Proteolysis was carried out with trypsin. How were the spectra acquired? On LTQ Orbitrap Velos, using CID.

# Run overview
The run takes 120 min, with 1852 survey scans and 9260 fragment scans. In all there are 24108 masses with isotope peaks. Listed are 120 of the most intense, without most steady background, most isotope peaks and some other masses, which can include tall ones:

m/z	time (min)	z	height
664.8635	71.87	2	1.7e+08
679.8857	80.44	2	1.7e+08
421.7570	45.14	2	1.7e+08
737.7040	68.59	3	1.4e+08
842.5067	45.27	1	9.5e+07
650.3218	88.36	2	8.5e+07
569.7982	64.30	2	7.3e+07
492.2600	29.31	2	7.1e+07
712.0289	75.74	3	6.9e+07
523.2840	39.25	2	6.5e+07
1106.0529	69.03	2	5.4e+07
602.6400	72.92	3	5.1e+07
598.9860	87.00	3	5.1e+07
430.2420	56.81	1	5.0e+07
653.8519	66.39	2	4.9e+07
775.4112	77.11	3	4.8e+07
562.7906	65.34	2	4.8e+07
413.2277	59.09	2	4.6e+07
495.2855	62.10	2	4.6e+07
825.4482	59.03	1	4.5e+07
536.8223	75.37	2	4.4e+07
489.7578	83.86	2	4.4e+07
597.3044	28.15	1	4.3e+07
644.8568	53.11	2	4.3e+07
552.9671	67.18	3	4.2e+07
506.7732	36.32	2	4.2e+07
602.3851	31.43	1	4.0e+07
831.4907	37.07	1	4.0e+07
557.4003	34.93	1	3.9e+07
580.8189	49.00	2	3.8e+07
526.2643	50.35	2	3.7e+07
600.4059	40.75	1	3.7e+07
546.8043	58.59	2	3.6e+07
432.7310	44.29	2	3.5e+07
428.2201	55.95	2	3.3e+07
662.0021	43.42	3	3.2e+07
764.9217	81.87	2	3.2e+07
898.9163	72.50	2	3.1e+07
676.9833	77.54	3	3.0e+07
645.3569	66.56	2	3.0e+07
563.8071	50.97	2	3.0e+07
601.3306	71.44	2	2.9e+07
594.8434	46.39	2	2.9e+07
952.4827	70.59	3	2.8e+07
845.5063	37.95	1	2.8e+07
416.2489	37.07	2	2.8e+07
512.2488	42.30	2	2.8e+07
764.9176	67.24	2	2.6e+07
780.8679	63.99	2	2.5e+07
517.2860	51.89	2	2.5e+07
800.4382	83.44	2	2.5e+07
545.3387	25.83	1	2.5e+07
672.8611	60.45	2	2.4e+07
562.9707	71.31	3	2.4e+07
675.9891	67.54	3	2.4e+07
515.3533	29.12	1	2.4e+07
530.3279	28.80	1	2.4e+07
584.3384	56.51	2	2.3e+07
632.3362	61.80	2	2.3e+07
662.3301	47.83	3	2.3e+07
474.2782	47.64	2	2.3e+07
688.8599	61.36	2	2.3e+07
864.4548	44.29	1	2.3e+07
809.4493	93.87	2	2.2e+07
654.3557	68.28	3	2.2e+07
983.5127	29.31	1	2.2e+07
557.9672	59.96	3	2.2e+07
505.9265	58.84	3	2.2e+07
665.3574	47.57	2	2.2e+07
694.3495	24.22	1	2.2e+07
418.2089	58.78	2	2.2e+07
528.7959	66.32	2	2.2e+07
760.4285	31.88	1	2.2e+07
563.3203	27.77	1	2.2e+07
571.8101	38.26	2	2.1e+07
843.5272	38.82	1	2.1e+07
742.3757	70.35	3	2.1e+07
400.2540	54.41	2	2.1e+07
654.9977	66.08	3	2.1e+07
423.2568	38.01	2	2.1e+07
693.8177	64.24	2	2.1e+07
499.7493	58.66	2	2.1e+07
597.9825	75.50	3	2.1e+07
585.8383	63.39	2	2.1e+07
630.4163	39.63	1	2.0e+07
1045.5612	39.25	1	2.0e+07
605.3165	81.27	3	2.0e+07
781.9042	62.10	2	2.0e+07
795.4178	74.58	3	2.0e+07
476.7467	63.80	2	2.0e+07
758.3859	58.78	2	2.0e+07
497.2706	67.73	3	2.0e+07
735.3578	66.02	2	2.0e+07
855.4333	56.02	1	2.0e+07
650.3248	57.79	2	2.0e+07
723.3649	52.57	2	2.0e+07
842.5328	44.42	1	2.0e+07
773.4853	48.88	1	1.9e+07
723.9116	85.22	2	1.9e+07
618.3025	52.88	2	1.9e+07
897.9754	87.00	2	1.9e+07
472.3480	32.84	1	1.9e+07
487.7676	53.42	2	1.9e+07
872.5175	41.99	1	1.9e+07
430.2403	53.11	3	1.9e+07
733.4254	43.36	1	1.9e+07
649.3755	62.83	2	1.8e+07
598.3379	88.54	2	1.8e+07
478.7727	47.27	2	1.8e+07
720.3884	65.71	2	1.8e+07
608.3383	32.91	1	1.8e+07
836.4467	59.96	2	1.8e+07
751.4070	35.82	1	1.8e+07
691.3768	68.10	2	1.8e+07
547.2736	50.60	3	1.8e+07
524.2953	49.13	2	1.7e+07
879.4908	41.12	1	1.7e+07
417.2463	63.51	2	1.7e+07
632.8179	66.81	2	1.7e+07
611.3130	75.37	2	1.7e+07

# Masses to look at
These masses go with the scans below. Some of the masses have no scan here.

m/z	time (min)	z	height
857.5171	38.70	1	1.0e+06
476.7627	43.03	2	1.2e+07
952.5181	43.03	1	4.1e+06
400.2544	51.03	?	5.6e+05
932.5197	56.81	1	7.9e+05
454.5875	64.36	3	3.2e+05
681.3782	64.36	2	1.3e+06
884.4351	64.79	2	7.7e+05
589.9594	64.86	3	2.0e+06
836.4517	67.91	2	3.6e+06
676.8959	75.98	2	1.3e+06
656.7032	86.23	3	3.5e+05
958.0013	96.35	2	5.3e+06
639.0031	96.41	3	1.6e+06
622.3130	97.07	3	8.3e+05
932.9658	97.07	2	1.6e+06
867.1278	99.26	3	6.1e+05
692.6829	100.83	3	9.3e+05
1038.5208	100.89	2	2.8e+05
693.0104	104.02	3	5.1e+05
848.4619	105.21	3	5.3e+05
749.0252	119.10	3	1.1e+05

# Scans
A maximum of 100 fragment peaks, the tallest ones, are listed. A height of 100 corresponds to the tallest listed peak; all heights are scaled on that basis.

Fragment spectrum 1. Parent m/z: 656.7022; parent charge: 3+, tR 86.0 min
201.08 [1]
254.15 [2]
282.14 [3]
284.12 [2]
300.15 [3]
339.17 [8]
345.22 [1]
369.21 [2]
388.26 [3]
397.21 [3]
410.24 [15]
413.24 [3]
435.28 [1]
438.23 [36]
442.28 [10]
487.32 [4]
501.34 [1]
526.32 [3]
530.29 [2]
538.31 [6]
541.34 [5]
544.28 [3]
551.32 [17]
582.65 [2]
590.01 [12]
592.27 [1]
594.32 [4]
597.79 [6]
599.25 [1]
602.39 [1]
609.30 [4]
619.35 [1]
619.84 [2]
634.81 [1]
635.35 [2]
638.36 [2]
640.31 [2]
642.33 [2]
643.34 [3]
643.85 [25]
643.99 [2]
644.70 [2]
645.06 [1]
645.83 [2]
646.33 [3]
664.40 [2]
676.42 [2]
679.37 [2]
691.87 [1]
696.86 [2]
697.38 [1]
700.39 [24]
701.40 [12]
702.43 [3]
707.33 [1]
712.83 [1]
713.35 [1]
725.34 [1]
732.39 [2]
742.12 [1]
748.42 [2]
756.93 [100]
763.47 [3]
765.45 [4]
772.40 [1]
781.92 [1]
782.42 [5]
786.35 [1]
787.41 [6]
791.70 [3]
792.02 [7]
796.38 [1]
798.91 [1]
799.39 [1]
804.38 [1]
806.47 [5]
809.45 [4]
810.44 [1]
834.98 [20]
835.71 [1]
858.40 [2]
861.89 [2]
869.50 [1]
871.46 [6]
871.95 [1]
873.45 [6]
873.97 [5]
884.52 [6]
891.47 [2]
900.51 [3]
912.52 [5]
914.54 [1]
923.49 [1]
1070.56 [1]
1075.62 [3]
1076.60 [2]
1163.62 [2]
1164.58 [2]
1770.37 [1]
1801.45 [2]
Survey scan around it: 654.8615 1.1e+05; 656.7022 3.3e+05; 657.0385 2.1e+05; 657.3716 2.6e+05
Candidate peptides:
* EAVGVLIVQEEKN(deam)AVGALK (prob. 90%)
Assignments: 201.08 (b2); 282.14 (b3-H2O); 300.15 (b3); 339.17 (b4-H2O); 388.26 (y4); 438.23 (b5-H2O); 487.32 (y5); 530.29 (y10++); 551.32 (b6-H2O); 590.01 (y17+++); 594.32 (y11++); 643.85 (y12++); 664.40 (b7-H2O); 691.87 (y13-NH3++); 700.39 (y13++); 732.39 (b14-H2O++); 748.42 (y14-NH3++); 756.93 (y14++); 763.47 (b8-H2O); 781.92 (b15-H2O++); 782.42 (b15-NH3++); 806.47 (y15++); 810.44 (b16-H2O++); 834.98 (y16++); 884.52 (y17++); 912.52 (y9-H2O)

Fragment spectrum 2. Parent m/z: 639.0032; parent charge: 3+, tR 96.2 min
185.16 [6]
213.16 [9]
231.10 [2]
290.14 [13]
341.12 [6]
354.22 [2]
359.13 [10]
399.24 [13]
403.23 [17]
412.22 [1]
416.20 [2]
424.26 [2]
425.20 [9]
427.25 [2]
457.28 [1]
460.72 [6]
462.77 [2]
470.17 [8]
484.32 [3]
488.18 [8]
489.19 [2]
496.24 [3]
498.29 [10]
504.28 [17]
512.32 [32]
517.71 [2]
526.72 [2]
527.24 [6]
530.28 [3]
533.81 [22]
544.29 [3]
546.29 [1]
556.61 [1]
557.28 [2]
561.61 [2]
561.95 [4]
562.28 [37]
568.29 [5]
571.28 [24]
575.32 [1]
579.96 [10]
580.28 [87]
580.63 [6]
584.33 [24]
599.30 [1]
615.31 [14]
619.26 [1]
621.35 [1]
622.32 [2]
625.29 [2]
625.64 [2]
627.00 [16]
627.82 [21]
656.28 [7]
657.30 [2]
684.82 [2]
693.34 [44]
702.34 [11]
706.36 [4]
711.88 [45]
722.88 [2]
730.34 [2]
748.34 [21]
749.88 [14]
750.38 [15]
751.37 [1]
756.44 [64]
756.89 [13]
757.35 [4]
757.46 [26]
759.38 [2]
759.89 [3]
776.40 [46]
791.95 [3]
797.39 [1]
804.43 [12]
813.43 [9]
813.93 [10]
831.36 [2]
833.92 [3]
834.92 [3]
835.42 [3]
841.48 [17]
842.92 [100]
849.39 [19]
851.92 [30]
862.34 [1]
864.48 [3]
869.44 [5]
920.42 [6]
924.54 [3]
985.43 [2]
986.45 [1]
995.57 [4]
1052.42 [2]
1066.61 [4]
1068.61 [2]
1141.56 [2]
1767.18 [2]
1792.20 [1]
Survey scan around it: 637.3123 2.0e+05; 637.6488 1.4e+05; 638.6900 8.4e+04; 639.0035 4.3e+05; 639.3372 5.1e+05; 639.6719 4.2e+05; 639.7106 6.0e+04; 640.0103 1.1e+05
Candidate peptides:
* IVWLMIPAAATDETIDR (prob. 99%)
Assignments: 185.16 (a2); 213.16 (b2); 231.10 (internal ET); 290.14 (y2); 399.24 (b3); 403.23 (y3); 412.22 (internal PAAAT); 416.20 (y7-H2O++); 425.20 (y7++); 460.72 (y8++); 484.32 (a4); 496.24 (y9++); 504.28 (y4); 512.32 (b4); 527.24 (internal PAAATD); 530.28 (internal VWLM); 544.29 (internal WLMI); 568.29 (y15+++); 571.28 (y11-H2O++); 580.28 (y11++); 615.31 (y5-H2O); 627.82 (y12-H2O++); 693.34 (y13-H2O++); 702.34 (y13++); 730.34 (y6-H2O); 748.34 (y6); 749.88 (y14-H2O++); 750.38 (y14-H2O++ isotope); 756.44 (b6); 842.92 (y15-H2O++); 849.39 (y7); 851.92 (y15++); 920.42 (y8); 924.54 (b8); 995.57 (b9); 1066.61 (b10)

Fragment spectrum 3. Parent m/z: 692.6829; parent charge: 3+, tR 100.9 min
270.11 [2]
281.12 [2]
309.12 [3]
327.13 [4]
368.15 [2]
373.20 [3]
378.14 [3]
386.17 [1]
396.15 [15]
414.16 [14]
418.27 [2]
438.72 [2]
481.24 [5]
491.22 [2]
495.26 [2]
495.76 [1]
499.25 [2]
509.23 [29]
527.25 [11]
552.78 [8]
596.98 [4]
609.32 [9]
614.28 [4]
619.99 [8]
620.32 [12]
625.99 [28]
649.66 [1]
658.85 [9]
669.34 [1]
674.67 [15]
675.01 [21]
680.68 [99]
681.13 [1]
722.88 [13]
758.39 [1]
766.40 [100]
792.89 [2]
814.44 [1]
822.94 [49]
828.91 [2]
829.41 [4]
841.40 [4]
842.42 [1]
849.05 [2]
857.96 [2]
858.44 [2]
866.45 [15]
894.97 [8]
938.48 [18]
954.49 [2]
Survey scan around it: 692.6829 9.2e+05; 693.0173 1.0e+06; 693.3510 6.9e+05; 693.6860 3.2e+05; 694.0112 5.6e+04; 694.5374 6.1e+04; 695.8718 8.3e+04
Candidate peptides:
* EASGSISQVIDLMDRLEGR (prob. 99%)
Assignments: 270.11 (b3-H2O); 327.13 (b4-H2O); 373.20 (y6++); 414.16 (b5-H2O); 438.72 (y7++); 495.26 (y8++); 527.25 (b6-H2O); 552.78 (y9++); 596.98 (y16+++); 609.32 (y10++); 614.28 (b7-H2O); 625.99 (y17+++); 658.85 (y11++); 722.88 (y12++); 766.40 (y13++); 792.89 (b15-H2O++); 822.94 (y14++); 841.40 (b9-H2O); 866.45 (y15++); 894.97 (y16++); 938.48 (y17++); 954.49 (b10-H2O)

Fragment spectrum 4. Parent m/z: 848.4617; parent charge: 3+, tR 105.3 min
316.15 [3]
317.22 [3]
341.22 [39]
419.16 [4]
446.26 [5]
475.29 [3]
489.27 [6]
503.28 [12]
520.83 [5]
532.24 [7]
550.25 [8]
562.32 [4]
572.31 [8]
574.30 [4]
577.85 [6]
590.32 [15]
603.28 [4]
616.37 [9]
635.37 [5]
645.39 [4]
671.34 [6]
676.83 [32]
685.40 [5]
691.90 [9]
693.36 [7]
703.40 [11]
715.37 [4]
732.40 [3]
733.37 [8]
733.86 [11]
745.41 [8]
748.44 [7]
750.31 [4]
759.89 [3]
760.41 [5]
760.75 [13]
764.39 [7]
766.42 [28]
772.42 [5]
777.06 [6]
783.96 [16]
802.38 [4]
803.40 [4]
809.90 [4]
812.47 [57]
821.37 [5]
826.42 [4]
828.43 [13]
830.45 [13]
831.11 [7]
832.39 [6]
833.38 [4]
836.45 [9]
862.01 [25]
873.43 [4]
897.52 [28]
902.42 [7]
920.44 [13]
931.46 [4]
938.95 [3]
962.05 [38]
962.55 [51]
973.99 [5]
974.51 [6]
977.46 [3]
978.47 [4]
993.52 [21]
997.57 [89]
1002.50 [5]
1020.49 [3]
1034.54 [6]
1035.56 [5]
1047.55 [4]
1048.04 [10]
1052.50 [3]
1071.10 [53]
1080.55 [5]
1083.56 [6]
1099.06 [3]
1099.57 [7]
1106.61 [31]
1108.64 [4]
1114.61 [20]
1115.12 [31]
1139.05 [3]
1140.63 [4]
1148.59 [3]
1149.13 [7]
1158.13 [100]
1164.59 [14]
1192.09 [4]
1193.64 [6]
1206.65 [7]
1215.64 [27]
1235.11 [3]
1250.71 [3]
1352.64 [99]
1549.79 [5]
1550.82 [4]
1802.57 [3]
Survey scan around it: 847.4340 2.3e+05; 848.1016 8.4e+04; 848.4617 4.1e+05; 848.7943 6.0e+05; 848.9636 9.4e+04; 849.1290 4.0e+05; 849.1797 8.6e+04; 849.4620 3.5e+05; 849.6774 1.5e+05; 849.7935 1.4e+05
Candidate peptides:
* IDSSFAEAVGAILDNPGKLAVTGIGK (prob. 99%)
Assignments: 316.15 (b3); 317.22 (y3); 341.22 (internal VGAI); 475.29 (y5); 520.83 (y11++); 532.24 (b5-H2O); 550.25 (b5); 577.85 (y12++); 603.28 (b6-H2O); 645.39 (y7); 691.90 (y14++); 748.44 (y15++); 772.42 (y24+++); 783.96 (y16++); 812.47 (y17++); 821.37 (b8); 862.01 (y18++); 897.52 (y19++); 902.42 (b9-H2O); 920.44 (b9); 962.05 (y20++); 962.55 (y20++ isotope); 977.46 (b10); 978.47 (b10 isotope); 997.57 (y21++); 1071.10 (y22++); 1114.61 (y23++); 1115.12 (y23++ isotope); 1149.13 (y24-H2O++); 1158.13 (y24++); 1206.65 (y25-H2O++); 1215.64 (y25++)

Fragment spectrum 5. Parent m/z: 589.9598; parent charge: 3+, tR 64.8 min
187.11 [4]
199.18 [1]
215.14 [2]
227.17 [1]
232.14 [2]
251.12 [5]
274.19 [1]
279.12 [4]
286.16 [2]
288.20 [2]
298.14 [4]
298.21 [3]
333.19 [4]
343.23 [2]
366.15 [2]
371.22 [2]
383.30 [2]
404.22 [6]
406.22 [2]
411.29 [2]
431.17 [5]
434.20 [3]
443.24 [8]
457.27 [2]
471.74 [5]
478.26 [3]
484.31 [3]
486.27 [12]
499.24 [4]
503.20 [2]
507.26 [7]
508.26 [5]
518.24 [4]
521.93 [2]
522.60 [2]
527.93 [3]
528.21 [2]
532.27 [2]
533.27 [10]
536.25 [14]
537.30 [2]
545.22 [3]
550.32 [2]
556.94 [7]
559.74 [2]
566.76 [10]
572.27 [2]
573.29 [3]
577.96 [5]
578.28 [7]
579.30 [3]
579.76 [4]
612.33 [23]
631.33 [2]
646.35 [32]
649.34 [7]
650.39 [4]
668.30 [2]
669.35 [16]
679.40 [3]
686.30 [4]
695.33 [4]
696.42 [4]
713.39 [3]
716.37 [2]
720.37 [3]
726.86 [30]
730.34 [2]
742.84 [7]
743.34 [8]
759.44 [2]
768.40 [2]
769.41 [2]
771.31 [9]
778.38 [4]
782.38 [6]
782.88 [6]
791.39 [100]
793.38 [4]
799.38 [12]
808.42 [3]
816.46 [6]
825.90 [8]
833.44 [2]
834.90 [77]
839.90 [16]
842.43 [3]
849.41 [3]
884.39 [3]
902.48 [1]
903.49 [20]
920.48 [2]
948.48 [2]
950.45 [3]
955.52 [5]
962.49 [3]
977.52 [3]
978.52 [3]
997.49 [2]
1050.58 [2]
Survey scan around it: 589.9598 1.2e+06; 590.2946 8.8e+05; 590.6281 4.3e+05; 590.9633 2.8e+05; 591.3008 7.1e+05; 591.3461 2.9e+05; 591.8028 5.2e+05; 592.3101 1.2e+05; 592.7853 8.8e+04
Candidate peptides:
* VSEDNPLAMEGHSILR (prob. 98%)
Assignments: 187.11 (b2); 199.18 (internal IL-CO); 227.17 (internal IL); 288.20 (y2); 298.14 (b3-H2O); 333.19 (y6-NH3++); 406.22 (y7++); 431.17 (b4); 471.74 (y8++); 507.26 (y9++); 527.93 (y14+++); 545.22 (b5); 556.94 (y15+++); 612.33 (y11++); 669.35 (y12++); 726.86 (y13++); 782.38 (y14-H2O++); 782.88 (y14-H2O++ isotope); 791.39 (y14++); 825.90 (y15-H2O++); 834.90 (y15++)

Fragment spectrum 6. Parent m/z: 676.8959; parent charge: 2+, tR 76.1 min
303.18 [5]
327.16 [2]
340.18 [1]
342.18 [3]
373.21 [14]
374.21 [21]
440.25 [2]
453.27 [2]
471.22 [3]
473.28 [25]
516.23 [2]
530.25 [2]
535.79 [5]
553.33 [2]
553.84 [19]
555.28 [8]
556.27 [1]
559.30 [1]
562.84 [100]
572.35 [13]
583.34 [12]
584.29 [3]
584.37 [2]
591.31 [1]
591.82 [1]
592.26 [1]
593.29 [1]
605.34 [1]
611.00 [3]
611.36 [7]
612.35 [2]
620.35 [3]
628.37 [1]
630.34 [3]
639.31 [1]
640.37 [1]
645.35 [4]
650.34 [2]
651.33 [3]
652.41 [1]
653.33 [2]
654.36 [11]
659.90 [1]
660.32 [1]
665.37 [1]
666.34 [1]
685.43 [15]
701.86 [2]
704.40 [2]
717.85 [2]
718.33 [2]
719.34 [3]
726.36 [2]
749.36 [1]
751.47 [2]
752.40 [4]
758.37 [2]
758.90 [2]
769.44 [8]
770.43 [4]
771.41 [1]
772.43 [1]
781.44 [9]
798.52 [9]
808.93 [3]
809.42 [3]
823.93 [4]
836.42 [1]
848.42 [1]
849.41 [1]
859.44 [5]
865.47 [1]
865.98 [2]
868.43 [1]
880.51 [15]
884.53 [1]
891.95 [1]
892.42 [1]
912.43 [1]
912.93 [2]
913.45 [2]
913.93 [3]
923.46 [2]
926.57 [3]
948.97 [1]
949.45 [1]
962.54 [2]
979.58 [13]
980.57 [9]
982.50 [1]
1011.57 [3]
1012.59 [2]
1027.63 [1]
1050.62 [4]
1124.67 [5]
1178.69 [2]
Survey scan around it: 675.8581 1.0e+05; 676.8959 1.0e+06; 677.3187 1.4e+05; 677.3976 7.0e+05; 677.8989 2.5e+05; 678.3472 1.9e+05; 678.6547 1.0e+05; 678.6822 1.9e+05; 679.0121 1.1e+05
Candidate peptides:
* IDPTQILVVAQR (prob. 99%)
Assignments: 303.18 (y2); 327.16 (internal PTQ); 374.21 (y3); 440.25 (internal PTQI); 473.28 (y4); 553.33 (internal PTQIL); 553.84 (y10-H2O++); 555.28 (b5); 562.84 (y10++); 572.35 (y5); 620.35 (y11++); 650.34 (b6-H2O); 651.33 (b6-NH3); 685.43 (y6); 781.44 (b7); 798.52 (y7); 880.51 (b8); 926.57 (y8); 979.58 (b9); 1027.63 (y9); 1050.62 (b10); 1124.67 (y10)

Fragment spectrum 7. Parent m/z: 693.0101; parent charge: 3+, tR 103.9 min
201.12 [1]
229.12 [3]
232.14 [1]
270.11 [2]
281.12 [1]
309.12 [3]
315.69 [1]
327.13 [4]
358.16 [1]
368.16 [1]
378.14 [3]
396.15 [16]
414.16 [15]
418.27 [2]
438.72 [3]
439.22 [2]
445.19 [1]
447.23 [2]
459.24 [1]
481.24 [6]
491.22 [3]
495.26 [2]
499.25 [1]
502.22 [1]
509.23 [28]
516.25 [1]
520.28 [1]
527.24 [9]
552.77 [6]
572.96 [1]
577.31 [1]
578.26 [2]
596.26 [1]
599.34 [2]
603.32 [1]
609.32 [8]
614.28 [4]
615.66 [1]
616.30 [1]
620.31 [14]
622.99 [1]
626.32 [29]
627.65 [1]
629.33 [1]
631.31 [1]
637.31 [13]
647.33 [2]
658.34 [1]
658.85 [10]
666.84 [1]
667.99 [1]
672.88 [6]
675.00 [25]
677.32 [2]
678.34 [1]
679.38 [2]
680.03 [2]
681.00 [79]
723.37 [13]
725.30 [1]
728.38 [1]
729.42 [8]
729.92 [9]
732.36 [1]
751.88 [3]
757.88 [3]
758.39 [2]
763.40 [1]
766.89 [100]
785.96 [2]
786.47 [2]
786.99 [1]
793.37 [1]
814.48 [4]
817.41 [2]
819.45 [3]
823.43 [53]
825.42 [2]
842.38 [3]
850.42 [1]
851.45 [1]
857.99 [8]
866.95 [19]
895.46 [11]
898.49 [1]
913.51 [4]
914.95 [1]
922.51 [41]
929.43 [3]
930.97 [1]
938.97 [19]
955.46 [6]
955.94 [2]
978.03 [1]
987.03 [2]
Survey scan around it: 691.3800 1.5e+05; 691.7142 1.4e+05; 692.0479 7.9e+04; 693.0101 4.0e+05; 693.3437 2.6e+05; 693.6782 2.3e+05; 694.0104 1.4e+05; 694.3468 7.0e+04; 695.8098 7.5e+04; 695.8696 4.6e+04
Compared with scan 3, this peptide measures about 0.98 Da heavier. Shared peaks include scan 3's y7++, y8++, y9++, y10++ and y11++. Shifted by that mass, divided by the ion's charge: scan 3's y12++ to 723.37, y13++ to 766.89, y14++ to 823.43, y15++ to 866.95, y16++ to 895.46.
Candidate peptides:
* EASGSISQ(deam)VIDLMDRLEGR (prob. 99%)
Assignments: 201.12 (internal SI); 229.12 (internal Q(deam)V); 232.14 (y2); 270.11 (b3-H2O); 315.69 (y5++); 327.13 (b4-H2O); 414.16 (b5-H2O); 438.72 (y7++); 495.26 (y8++); 527.24 (b6-H2O); 552.77 (y9++); 609.32 (y10++); 614.28 (b7-H2O); 626.32 (y17+++); 658.85 (y11++); 723.37 (y12++); 757.88 (y13-H2O++); 766.89 (y13++); 793.37 (b15-H2O++); 823.43 (y14++); 842.38 (b9-H2O); 866.95 (y15++); 895.46 (y16++); 938.97 (y17++); 955.46 (b10-H2O)

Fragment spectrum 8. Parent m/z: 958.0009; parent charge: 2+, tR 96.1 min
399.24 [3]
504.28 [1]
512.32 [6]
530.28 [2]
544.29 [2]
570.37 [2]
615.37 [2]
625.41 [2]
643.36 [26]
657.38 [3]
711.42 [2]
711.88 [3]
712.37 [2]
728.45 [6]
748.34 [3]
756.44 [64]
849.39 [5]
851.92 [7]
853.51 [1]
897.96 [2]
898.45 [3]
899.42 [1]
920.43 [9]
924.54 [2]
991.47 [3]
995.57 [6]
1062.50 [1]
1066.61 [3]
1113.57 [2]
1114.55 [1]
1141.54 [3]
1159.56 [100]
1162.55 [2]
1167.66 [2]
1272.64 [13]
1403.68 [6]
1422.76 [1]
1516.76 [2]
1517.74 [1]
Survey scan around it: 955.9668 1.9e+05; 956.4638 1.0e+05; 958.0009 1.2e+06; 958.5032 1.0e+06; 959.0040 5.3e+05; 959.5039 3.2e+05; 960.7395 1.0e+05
Same neutral mass as scan 2, in a different charge state and at about the same time. Recurring here: scan 2's b8, b9, b10, y4, y6, y7, y8 and y15++.
Candidate peptides:
* IVWLMIPAAATDETIDR (prob. 99%)
Assignments: 399.24 (b3); 504.28 (y4); 512.32 (b4); 530.28 (internal VWLM); 544.29 (internal WLMI); 615.37 (a5); 643.36 (b5); 728.45 (a6); 748.34 (y6); 756.44 (b6); 849.39 (y7); 851.92 (y15++); 920.43 (y8); 924.54 (b8); 991.47 (y9); 995.57 (b9); 1062.50 (y10); 1066.61 (b10); 1141.54 (y11-H2O); 1159.56 (y11); 1167.66 (b11); 1272.64 (y12); 1403.68 (y13); 1516.76 (y14)

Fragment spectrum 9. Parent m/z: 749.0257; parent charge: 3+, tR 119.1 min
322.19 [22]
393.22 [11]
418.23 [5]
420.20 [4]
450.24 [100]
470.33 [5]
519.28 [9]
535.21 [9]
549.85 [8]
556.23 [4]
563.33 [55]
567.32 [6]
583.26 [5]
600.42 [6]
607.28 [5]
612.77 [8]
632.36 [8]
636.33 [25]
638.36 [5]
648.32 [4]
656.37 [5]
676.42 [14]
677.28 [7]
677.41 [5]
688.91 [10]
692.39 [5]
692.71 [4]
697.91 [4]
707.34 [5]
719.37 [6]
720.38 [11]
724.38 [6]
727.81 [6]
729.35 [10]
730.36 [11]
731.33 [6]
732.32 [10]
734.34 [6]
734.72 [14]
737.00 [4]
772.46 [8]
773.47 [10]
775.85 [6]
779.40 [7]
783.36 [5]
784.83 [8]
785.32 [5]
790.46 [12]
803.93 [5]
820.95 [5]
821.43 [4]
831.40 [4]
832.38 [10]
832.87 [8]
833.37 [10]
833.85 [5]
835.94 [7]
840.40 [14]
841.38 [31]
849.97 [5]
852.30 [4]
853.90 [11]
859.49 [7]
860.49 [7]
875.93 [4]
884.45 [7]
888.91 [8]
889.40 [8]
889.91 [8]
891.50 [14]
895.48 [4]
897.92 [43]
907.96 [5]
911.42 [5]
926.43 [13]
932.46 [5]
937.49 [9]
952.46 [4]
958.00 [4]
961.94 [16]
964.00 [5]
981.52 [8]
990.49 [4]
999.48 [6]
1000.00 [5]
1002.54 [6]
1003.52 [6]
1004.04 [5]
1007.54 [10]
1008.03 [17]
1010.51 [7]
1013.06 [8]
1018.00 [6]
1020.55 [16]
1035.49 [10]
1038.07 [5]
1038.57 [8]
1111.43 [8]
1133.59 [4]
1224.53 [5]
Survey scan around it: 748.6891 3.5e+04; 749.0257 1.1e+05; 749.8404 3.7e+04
Candidate peptides:
* MKDEDFMDVIETNLLGAFR with an M+1 precursor (prob. 99%)
Assignments: 322.19 (y2); 393.22 (y3); 450.24 (y4); 556.23 (b9++); 563.33 (y5); 567.32 (y10++); 612.77 (b10++); 676.42 (y6); 677.28 (b11++); 727.81 (b12++); 784.83 (b13++); 790.46 (y7); 832.38 (b14-H2O++); 832.87 (b14-NH3++); 833.37 (b14-NH3++ isotope); 841.38 (b14++); 888.91 (b15-H2O++); 889.40 (b15-NH3++); 891.50 (y8); 897.92 (b15++); 926.43 (b16++); 961.94 (b17++); 1002.54 (y9-H2O); 1003.52 (y9-NH3); 1020.55 (y9); 1035.49 (b18++); 1111.43 (b9); 1224.53 (b10)

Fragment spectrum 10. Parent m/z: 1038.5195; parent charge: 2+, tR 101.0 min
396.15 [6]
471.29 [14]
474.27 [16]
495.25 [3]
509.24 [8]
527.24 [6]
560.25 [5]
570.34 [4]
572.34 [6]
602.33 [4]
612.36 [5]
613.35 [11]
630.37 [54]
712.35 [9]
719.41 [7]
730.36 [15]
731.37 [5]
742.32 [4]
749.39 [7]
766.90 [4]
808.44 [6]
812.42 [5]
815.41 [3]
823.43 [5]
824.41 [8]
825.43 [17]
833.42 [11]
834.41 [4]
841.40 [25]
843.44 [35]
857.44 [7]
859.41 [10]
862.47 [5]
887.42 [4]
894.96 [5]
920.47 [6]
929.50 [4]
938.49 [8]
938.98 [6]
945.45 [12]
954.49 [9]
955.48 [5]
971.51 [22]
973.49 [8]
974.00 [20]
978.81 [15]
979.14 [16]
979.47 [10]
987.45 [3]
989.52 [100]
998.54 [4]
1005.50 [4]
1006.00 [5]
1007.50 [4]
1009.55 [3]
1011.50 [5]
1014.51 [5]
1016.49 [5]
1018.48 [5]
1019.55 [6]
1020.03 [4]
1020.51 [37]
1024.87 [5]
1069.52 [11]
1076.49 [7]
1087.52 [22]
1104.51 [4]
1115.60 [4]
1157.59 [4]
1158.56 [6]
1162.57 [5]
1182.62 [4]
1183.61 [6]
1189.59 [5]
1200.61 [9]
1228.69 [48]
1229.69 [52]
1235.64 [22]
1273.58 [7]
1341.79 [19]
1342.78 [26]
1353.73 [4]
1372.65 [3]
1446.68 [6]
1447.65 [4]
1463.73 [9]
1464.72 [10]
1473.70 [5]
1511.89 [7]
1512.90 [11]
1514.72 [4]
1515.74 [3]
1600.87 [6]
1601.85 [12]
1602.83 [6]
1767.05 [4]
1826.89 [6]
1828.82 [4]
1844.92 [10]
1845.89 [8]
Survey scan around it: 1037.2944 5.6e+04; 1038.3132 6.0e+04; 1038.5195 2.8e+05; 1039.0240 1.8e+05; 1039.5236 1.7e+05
Candidate peptides:
* EASGSISQVIDLMDRLEGR (prob. 99%)
Assignments: 474.27 (y4); 527.24 (b6-H2O); 612.36 (y5-H2O); 613.35 (y5-NH3); 630.37 (y5); 841.40 (b9-H2O); 857.44 (y15-H2O++); 859.41 (b9); 894.96 (y16++); 938.49 (y17++); 954.49 (b10-H2O); 955.48 (b10-NH3); 971.51 (y8-H2O); 974.00 (y18++); 989.52 (y8); 1069.52 (b11-H2O); 1087.52 (b11); 1200.61 (b12); 1446.68 (b14); 1826.89 (b17-H2O); 1844.92 (b17)

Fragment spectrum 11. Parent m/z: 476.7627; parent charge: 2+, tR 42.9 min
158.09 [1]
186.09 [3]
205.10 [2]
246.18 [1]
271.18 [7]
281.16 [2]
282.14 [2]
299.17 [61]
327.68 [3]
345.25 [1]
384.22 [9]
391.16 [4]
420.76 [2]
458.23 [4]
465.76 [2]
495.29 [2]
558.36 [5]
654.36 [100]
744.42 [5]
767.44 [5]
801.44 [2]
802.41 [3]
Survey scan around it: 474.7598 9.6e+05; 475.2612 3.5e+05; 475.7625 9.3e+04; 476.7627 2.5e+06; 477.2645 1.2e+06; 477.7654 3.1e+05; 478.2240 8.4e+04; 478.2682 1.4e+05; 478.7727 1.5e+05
Candidate peptides:
* NALPVPEGR (prob. 90%)
Assignments: 158.09 (a2); 186.09 (b2); 271.18 (a3); 281.16 (b3-H2O); 282.14 (b3-NH3); 299.17 (b3); 327.68 (y6++); 384.22 (y7++); 458.23 (y4); 495.29 (b5); 654.36 (y6); 767.44 (y7)

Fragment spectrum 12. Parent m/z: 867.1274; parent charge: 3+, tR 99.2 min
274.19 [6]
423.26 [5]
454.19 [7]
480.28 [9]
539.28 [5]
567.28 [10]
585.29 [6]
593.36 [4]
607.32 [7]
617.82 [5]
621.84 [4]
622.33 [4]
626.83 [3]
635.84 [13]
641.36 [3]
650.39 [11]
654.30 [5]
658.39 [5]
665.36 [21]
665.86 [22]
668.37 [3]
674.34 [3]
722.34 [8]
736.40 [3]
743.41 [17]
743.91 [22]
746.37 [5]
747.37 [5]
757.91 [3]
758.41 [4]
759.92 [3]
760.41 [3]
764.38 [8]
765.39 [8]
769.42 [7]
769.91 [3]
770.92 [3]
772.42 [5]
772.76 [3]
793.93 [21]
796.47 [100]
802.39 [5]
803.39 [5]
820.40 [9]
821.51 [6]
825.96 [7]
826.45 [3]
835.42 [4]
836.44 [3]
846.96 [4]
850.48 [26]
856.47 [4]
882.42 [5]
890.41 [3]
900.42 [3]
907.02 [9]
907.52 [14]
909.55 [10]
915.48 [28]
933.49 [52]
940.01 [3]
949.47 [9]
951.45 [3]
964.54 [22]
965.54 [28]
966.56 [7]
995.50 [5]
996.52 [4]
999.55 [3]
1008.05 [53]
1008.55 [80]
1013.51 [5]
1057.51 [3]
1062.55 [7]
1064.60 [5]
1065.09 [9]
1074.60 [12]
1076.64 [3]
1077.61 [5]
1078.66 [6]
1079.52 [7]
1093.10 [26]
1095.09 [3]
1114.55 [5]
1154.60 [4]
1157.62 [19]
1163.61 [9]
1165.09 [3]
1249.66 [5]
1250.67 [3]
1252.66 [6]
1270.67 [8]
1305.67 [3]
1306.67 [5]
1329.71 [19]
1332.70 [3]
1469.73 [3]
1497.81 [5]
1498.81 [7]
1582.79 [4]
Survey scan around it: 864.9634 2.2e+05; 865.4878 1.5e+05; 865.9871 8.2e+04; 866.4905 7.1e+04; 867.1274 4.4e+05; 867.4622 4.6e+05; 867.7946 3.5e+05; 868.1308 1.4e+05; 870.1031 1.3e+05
Candidate peptides:
* Q(deam)GVQ(deam)GISDIITRPGLINLDFADVR (prob. 90%)
Assignments: 274.19 (y2); 454.19 (b5-H2O); 567.28 (b6-H2O); 585.29 (b6); 607.32 (y5); 626.83 (b12-H2O++); 635.84 (b12++); 654.30 (b7-H2O); 665.36 (y12++); 665.86 (y12++ isotope); 722.34 (y6); 743.41 (y13++); 743.91 (y13++ isotope); 760.41 (b15-H2O++); 769.42 (b15++); 793.93 (y14++); 825.96 (b16++); 835.42 (y7); 850.48 (y15++); 882.42 (b9-H2O); 900.42 (b9); 907.02 (y16++); 907.52 (y16++ isotope); 949.47 (y8); 964.54 (y17++); 995.50 (b10-H2O); 999.55 (y18-NH3++); 1008.05 (y18++); 1008.55 (y18++ isotope); 1013.51 (b10); 1062.55 (y9); 1064.60 (y19++); 1065.09 (y19++ isotope); 1093.10 (y20++); 1114.55 (b11); 1154.60 (b22-H2O++); 1157.62 (y21++); 1163.61 (b22++); 1252.66 (b12-H2O); 1270.67 (b12); 1329.71 (y12)

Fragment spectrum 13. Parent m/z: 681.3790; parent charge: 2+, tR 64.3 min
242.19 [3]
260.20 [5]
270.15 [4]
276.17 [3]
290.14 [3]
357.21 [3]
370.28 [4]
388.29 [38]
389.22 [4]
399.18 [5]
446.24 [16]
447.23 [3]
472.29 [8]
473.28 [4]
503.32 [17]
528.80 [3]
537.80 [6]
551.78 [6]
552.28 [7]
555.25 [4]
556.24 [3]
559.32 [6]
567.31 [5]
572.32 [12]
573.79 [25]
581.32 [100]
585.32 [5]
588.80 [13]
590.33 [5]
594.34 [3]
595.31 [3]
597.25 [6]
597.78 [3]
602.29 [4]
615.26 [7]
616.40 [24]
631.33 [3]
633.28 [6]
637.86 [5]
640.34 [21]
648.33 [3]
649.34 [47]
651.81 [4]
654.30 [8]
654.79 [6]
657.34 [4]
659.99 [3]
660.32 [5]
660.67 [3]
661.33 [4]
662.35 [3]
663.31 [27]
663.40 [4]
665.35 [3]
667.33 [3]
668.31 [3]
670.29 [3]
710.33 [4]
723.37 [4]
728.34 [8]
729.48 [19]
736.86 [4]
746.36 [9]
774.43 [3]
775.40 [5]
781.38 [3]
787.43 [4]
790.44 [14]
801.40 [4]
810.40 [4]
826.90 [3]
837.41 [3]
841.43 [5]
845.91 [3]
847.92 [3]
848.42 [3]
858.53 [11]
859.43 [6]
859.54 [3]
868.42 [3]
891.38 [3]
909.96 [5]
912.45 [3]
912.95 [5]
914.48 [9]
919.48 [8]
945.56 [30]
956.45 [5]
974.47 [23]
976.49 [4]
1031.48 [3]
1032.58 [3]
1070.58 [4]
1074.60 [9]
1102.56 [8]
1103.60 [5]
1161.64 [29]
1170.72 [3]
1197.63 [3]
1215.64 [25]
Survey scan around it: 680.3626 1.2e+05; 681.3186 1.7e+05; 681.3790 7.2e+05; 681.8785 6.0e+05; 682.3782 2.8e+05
Candidate peptides:
* SLSESEILDKIK (prob. 99%)
Assignments: 242.19 (y2-H2O); 260.20 (y2); 270.15 (b3-H2O); 357.21 (internal LDK); 370.28 (y3-H2O); 388.29 (y3); 399.18 (b4-H2O); 473.28 (y8++); 503.32 (y4); 528.80 (y9-H2O++); 537.80 (y9++); 551.78 (b10++); 552.28 (b10++ isotope); 572.32 (y10-H2O++); 581.32 (y10++); 615.26 (b6-H2O); 616.40 (y5); 633.28 (b6); 637.86 (y11++); 728.34 (b7-H2O); 729.48 (y6); 746.36 (b7); 841.43 (b8-H2O); 858.53 (y7); 945.56 (y8); 956.45 (b9-H2O); 974.47 (b9); 1074.60 (y9); 1102.56 (b10); 1161.64 (y10); 1197.63 (b11-H2O); 1215.64 (b11)

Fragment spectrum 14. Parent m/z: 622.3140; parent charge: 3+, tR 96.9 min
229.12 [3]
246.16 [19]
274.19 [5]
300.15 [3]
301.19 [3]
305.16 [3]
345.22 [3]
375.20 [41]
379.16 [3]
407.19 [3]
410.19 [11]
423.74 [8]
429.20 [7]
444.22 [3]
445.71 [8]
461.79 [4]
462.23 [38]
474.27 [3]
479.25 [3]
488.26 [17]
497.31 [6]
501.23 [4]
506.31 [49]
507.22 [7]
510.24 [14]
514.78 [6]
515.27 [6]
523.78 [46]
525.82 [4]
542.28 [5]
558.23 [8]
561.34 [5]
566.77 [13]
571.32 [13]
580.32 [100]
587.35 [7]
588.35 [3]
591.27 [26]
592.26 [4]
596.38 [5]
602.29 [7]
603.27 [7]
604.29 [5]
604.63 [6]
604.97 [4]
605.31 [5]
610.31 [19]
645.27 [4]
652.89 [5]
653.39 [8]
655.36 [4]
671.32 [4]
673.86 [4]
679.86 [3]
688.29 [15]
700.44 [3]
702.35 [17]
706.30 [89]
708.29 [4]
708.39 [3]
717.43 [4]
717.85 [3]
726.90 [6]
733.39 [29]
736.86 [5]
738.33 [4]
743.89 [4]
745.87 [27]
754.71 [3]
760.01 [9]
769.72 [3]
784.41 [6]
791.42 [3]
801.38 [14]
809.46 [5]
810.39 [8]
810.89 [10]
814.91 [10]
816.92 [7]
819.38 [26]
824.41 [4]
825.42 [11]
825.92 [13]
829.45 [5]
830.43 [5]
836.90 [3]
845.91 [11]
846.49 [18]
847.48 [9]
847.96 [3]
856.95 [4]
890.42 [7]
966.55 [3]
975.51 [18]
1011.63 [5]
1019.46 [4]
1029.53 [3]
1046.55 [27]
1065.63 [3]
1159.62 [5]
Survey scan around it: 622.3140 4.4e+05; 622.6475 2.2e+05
Candidate peptides:
* NTYQILLEALDESEAR (prob. 99%)
Assignments: 229.12 (internal LD); 246.16 (y2); 300.15 (internal ALD); 375.20 (y3); 379.16 (b3); 410.19 (y7++); 429.20 (internal EALD); 444.22 (y4-H2O); 445.71 (y8++); 462.23 (y4); 501.23 (y9-H2O++); 507.22 (b4); 510.24 (y9++); 566.77 (y10++); 591.27 (y5); 602.29 (b5-H2O); 603.27 (b5-NH3); 679.86 (y12++); 688.29 (y6-H2O); 706.30 (y6); 733.39 (b6); 743.89 (y13++); 816.92 (y14-NH3++); 819.38 (y7); 825.42 (y14++); 825.92 (y14++ isotope); 829.45 (b7-NH3); 890.42 (y8); 975.51 (b8); 1019.46 (y9); 1029.53 (b9-NH3); 1046.55 (b9); 1159.62 (b10)

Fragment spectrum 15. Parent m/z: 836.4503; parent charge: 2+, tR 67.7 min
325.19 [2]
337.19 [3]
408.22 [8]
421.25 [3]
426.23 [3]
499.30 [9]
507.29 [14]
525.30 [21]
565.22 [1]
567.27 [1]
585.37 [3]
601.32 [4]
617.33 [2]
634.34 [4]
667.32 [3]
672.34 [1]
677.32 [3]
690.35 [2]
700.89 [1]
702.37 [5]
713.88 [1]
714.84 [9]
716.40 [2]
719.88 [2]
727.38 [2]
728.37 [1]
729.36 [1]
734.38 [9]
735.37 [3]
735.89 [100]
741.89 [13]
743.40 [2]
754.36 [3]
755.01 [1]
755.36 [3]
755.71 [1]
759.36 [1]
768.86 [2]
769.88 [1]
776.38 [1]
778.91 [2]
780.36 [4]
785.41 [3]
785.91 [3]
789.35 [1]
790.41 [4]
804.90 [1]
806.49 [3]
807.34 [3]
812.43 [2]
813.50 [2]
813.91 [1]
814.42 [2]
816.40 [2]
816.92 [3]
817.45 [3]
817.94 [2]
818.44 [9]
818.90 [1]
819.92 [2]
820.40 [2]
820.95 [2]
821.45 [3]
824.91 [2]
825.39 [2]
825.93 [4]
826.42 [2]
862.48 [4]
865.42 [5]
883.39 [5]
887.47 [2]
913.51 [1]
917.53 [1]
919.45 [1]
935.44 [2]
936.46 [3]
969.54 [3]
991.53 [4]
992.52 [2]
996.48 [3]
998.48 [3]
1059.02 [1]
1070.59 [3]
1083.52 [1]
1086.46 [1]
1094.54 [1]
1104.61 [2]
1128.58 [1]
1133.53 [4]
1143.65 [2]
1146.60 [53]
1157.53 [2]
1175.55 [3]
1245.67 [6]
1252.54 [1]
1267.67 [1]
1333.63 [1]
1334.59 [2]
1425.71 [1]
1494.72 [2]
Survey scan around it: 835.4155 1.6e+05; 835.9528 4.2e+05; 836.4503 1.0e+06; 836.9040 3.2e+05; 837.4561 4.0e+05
Candidate peptides:
* SLPGAVPLAYTPEEVK with an M+1 precursor (prob. 99%)
Assignments: 325.19 (internal PGAV); 337.19 (b4-H2O); 408.22 (b5-H2O); 426.23 (b5); 507.29 (b6-H2O); 525.30 (b6); 601.32 (y5); 702.37 (y6); 727.38 (y14-NH3++); 735.89 (y14++); 806.49 (b9); 865.42 (y7); 919.45 (y8-NH3); 936.46 (y8); 969.54 (b10); 1070.59 (b11); 1128.58 (y10-H2O); 1146.60 (y10); 1245.67 (y11); 1425.71 (b14)

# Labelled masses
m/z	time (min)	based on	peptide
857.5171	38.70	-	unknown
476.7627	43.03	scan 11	NALPVPEGR
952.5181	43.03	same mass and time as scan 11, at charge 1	NALPVPEGR
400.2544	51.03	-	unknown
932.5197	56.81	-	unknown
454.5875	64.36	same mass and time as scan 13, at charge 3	SLSESEILDKIK
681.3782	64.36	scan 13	SLSESEILDKIK
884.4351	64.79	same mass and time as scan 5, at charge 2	VSEDNPLAMEGHSILR
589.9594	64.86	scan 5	VSEDNPLAMEGHSILR
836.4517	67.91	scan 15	SLPGAVPLAYTPEEVK with an M+1 precursor
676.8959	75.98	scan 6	IDPTQILVVAQR
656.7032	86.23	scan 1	EAVGVLIVQEEKN(deam)AVGALK
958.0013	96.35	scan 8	IVWLMIPAAATDETIDR
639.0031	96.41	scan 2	IVWLMIPAAATDETIDR
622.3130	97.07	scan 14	NTYQILLEALDESEAR
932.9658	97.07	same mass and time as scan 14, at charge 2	NTYQILLEALDESEAR
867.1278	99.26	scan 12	Q(deam)GVQ(deam)GISDIITRPGLINLDFADVR
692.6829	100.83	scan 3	EASGSISQVIDLMDRLEGR
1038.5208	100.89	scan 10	EASGSISQVIDLMDRLEGR
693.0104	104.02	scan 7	EASGSISQ(deam)VIDLMDRLEGR
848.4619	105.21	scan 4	IDSSFAEAVGAILDNPGKLAVTGIGK
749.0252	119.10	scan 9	MKDEDFMDVIETNLLGAFR with an M+1 precursor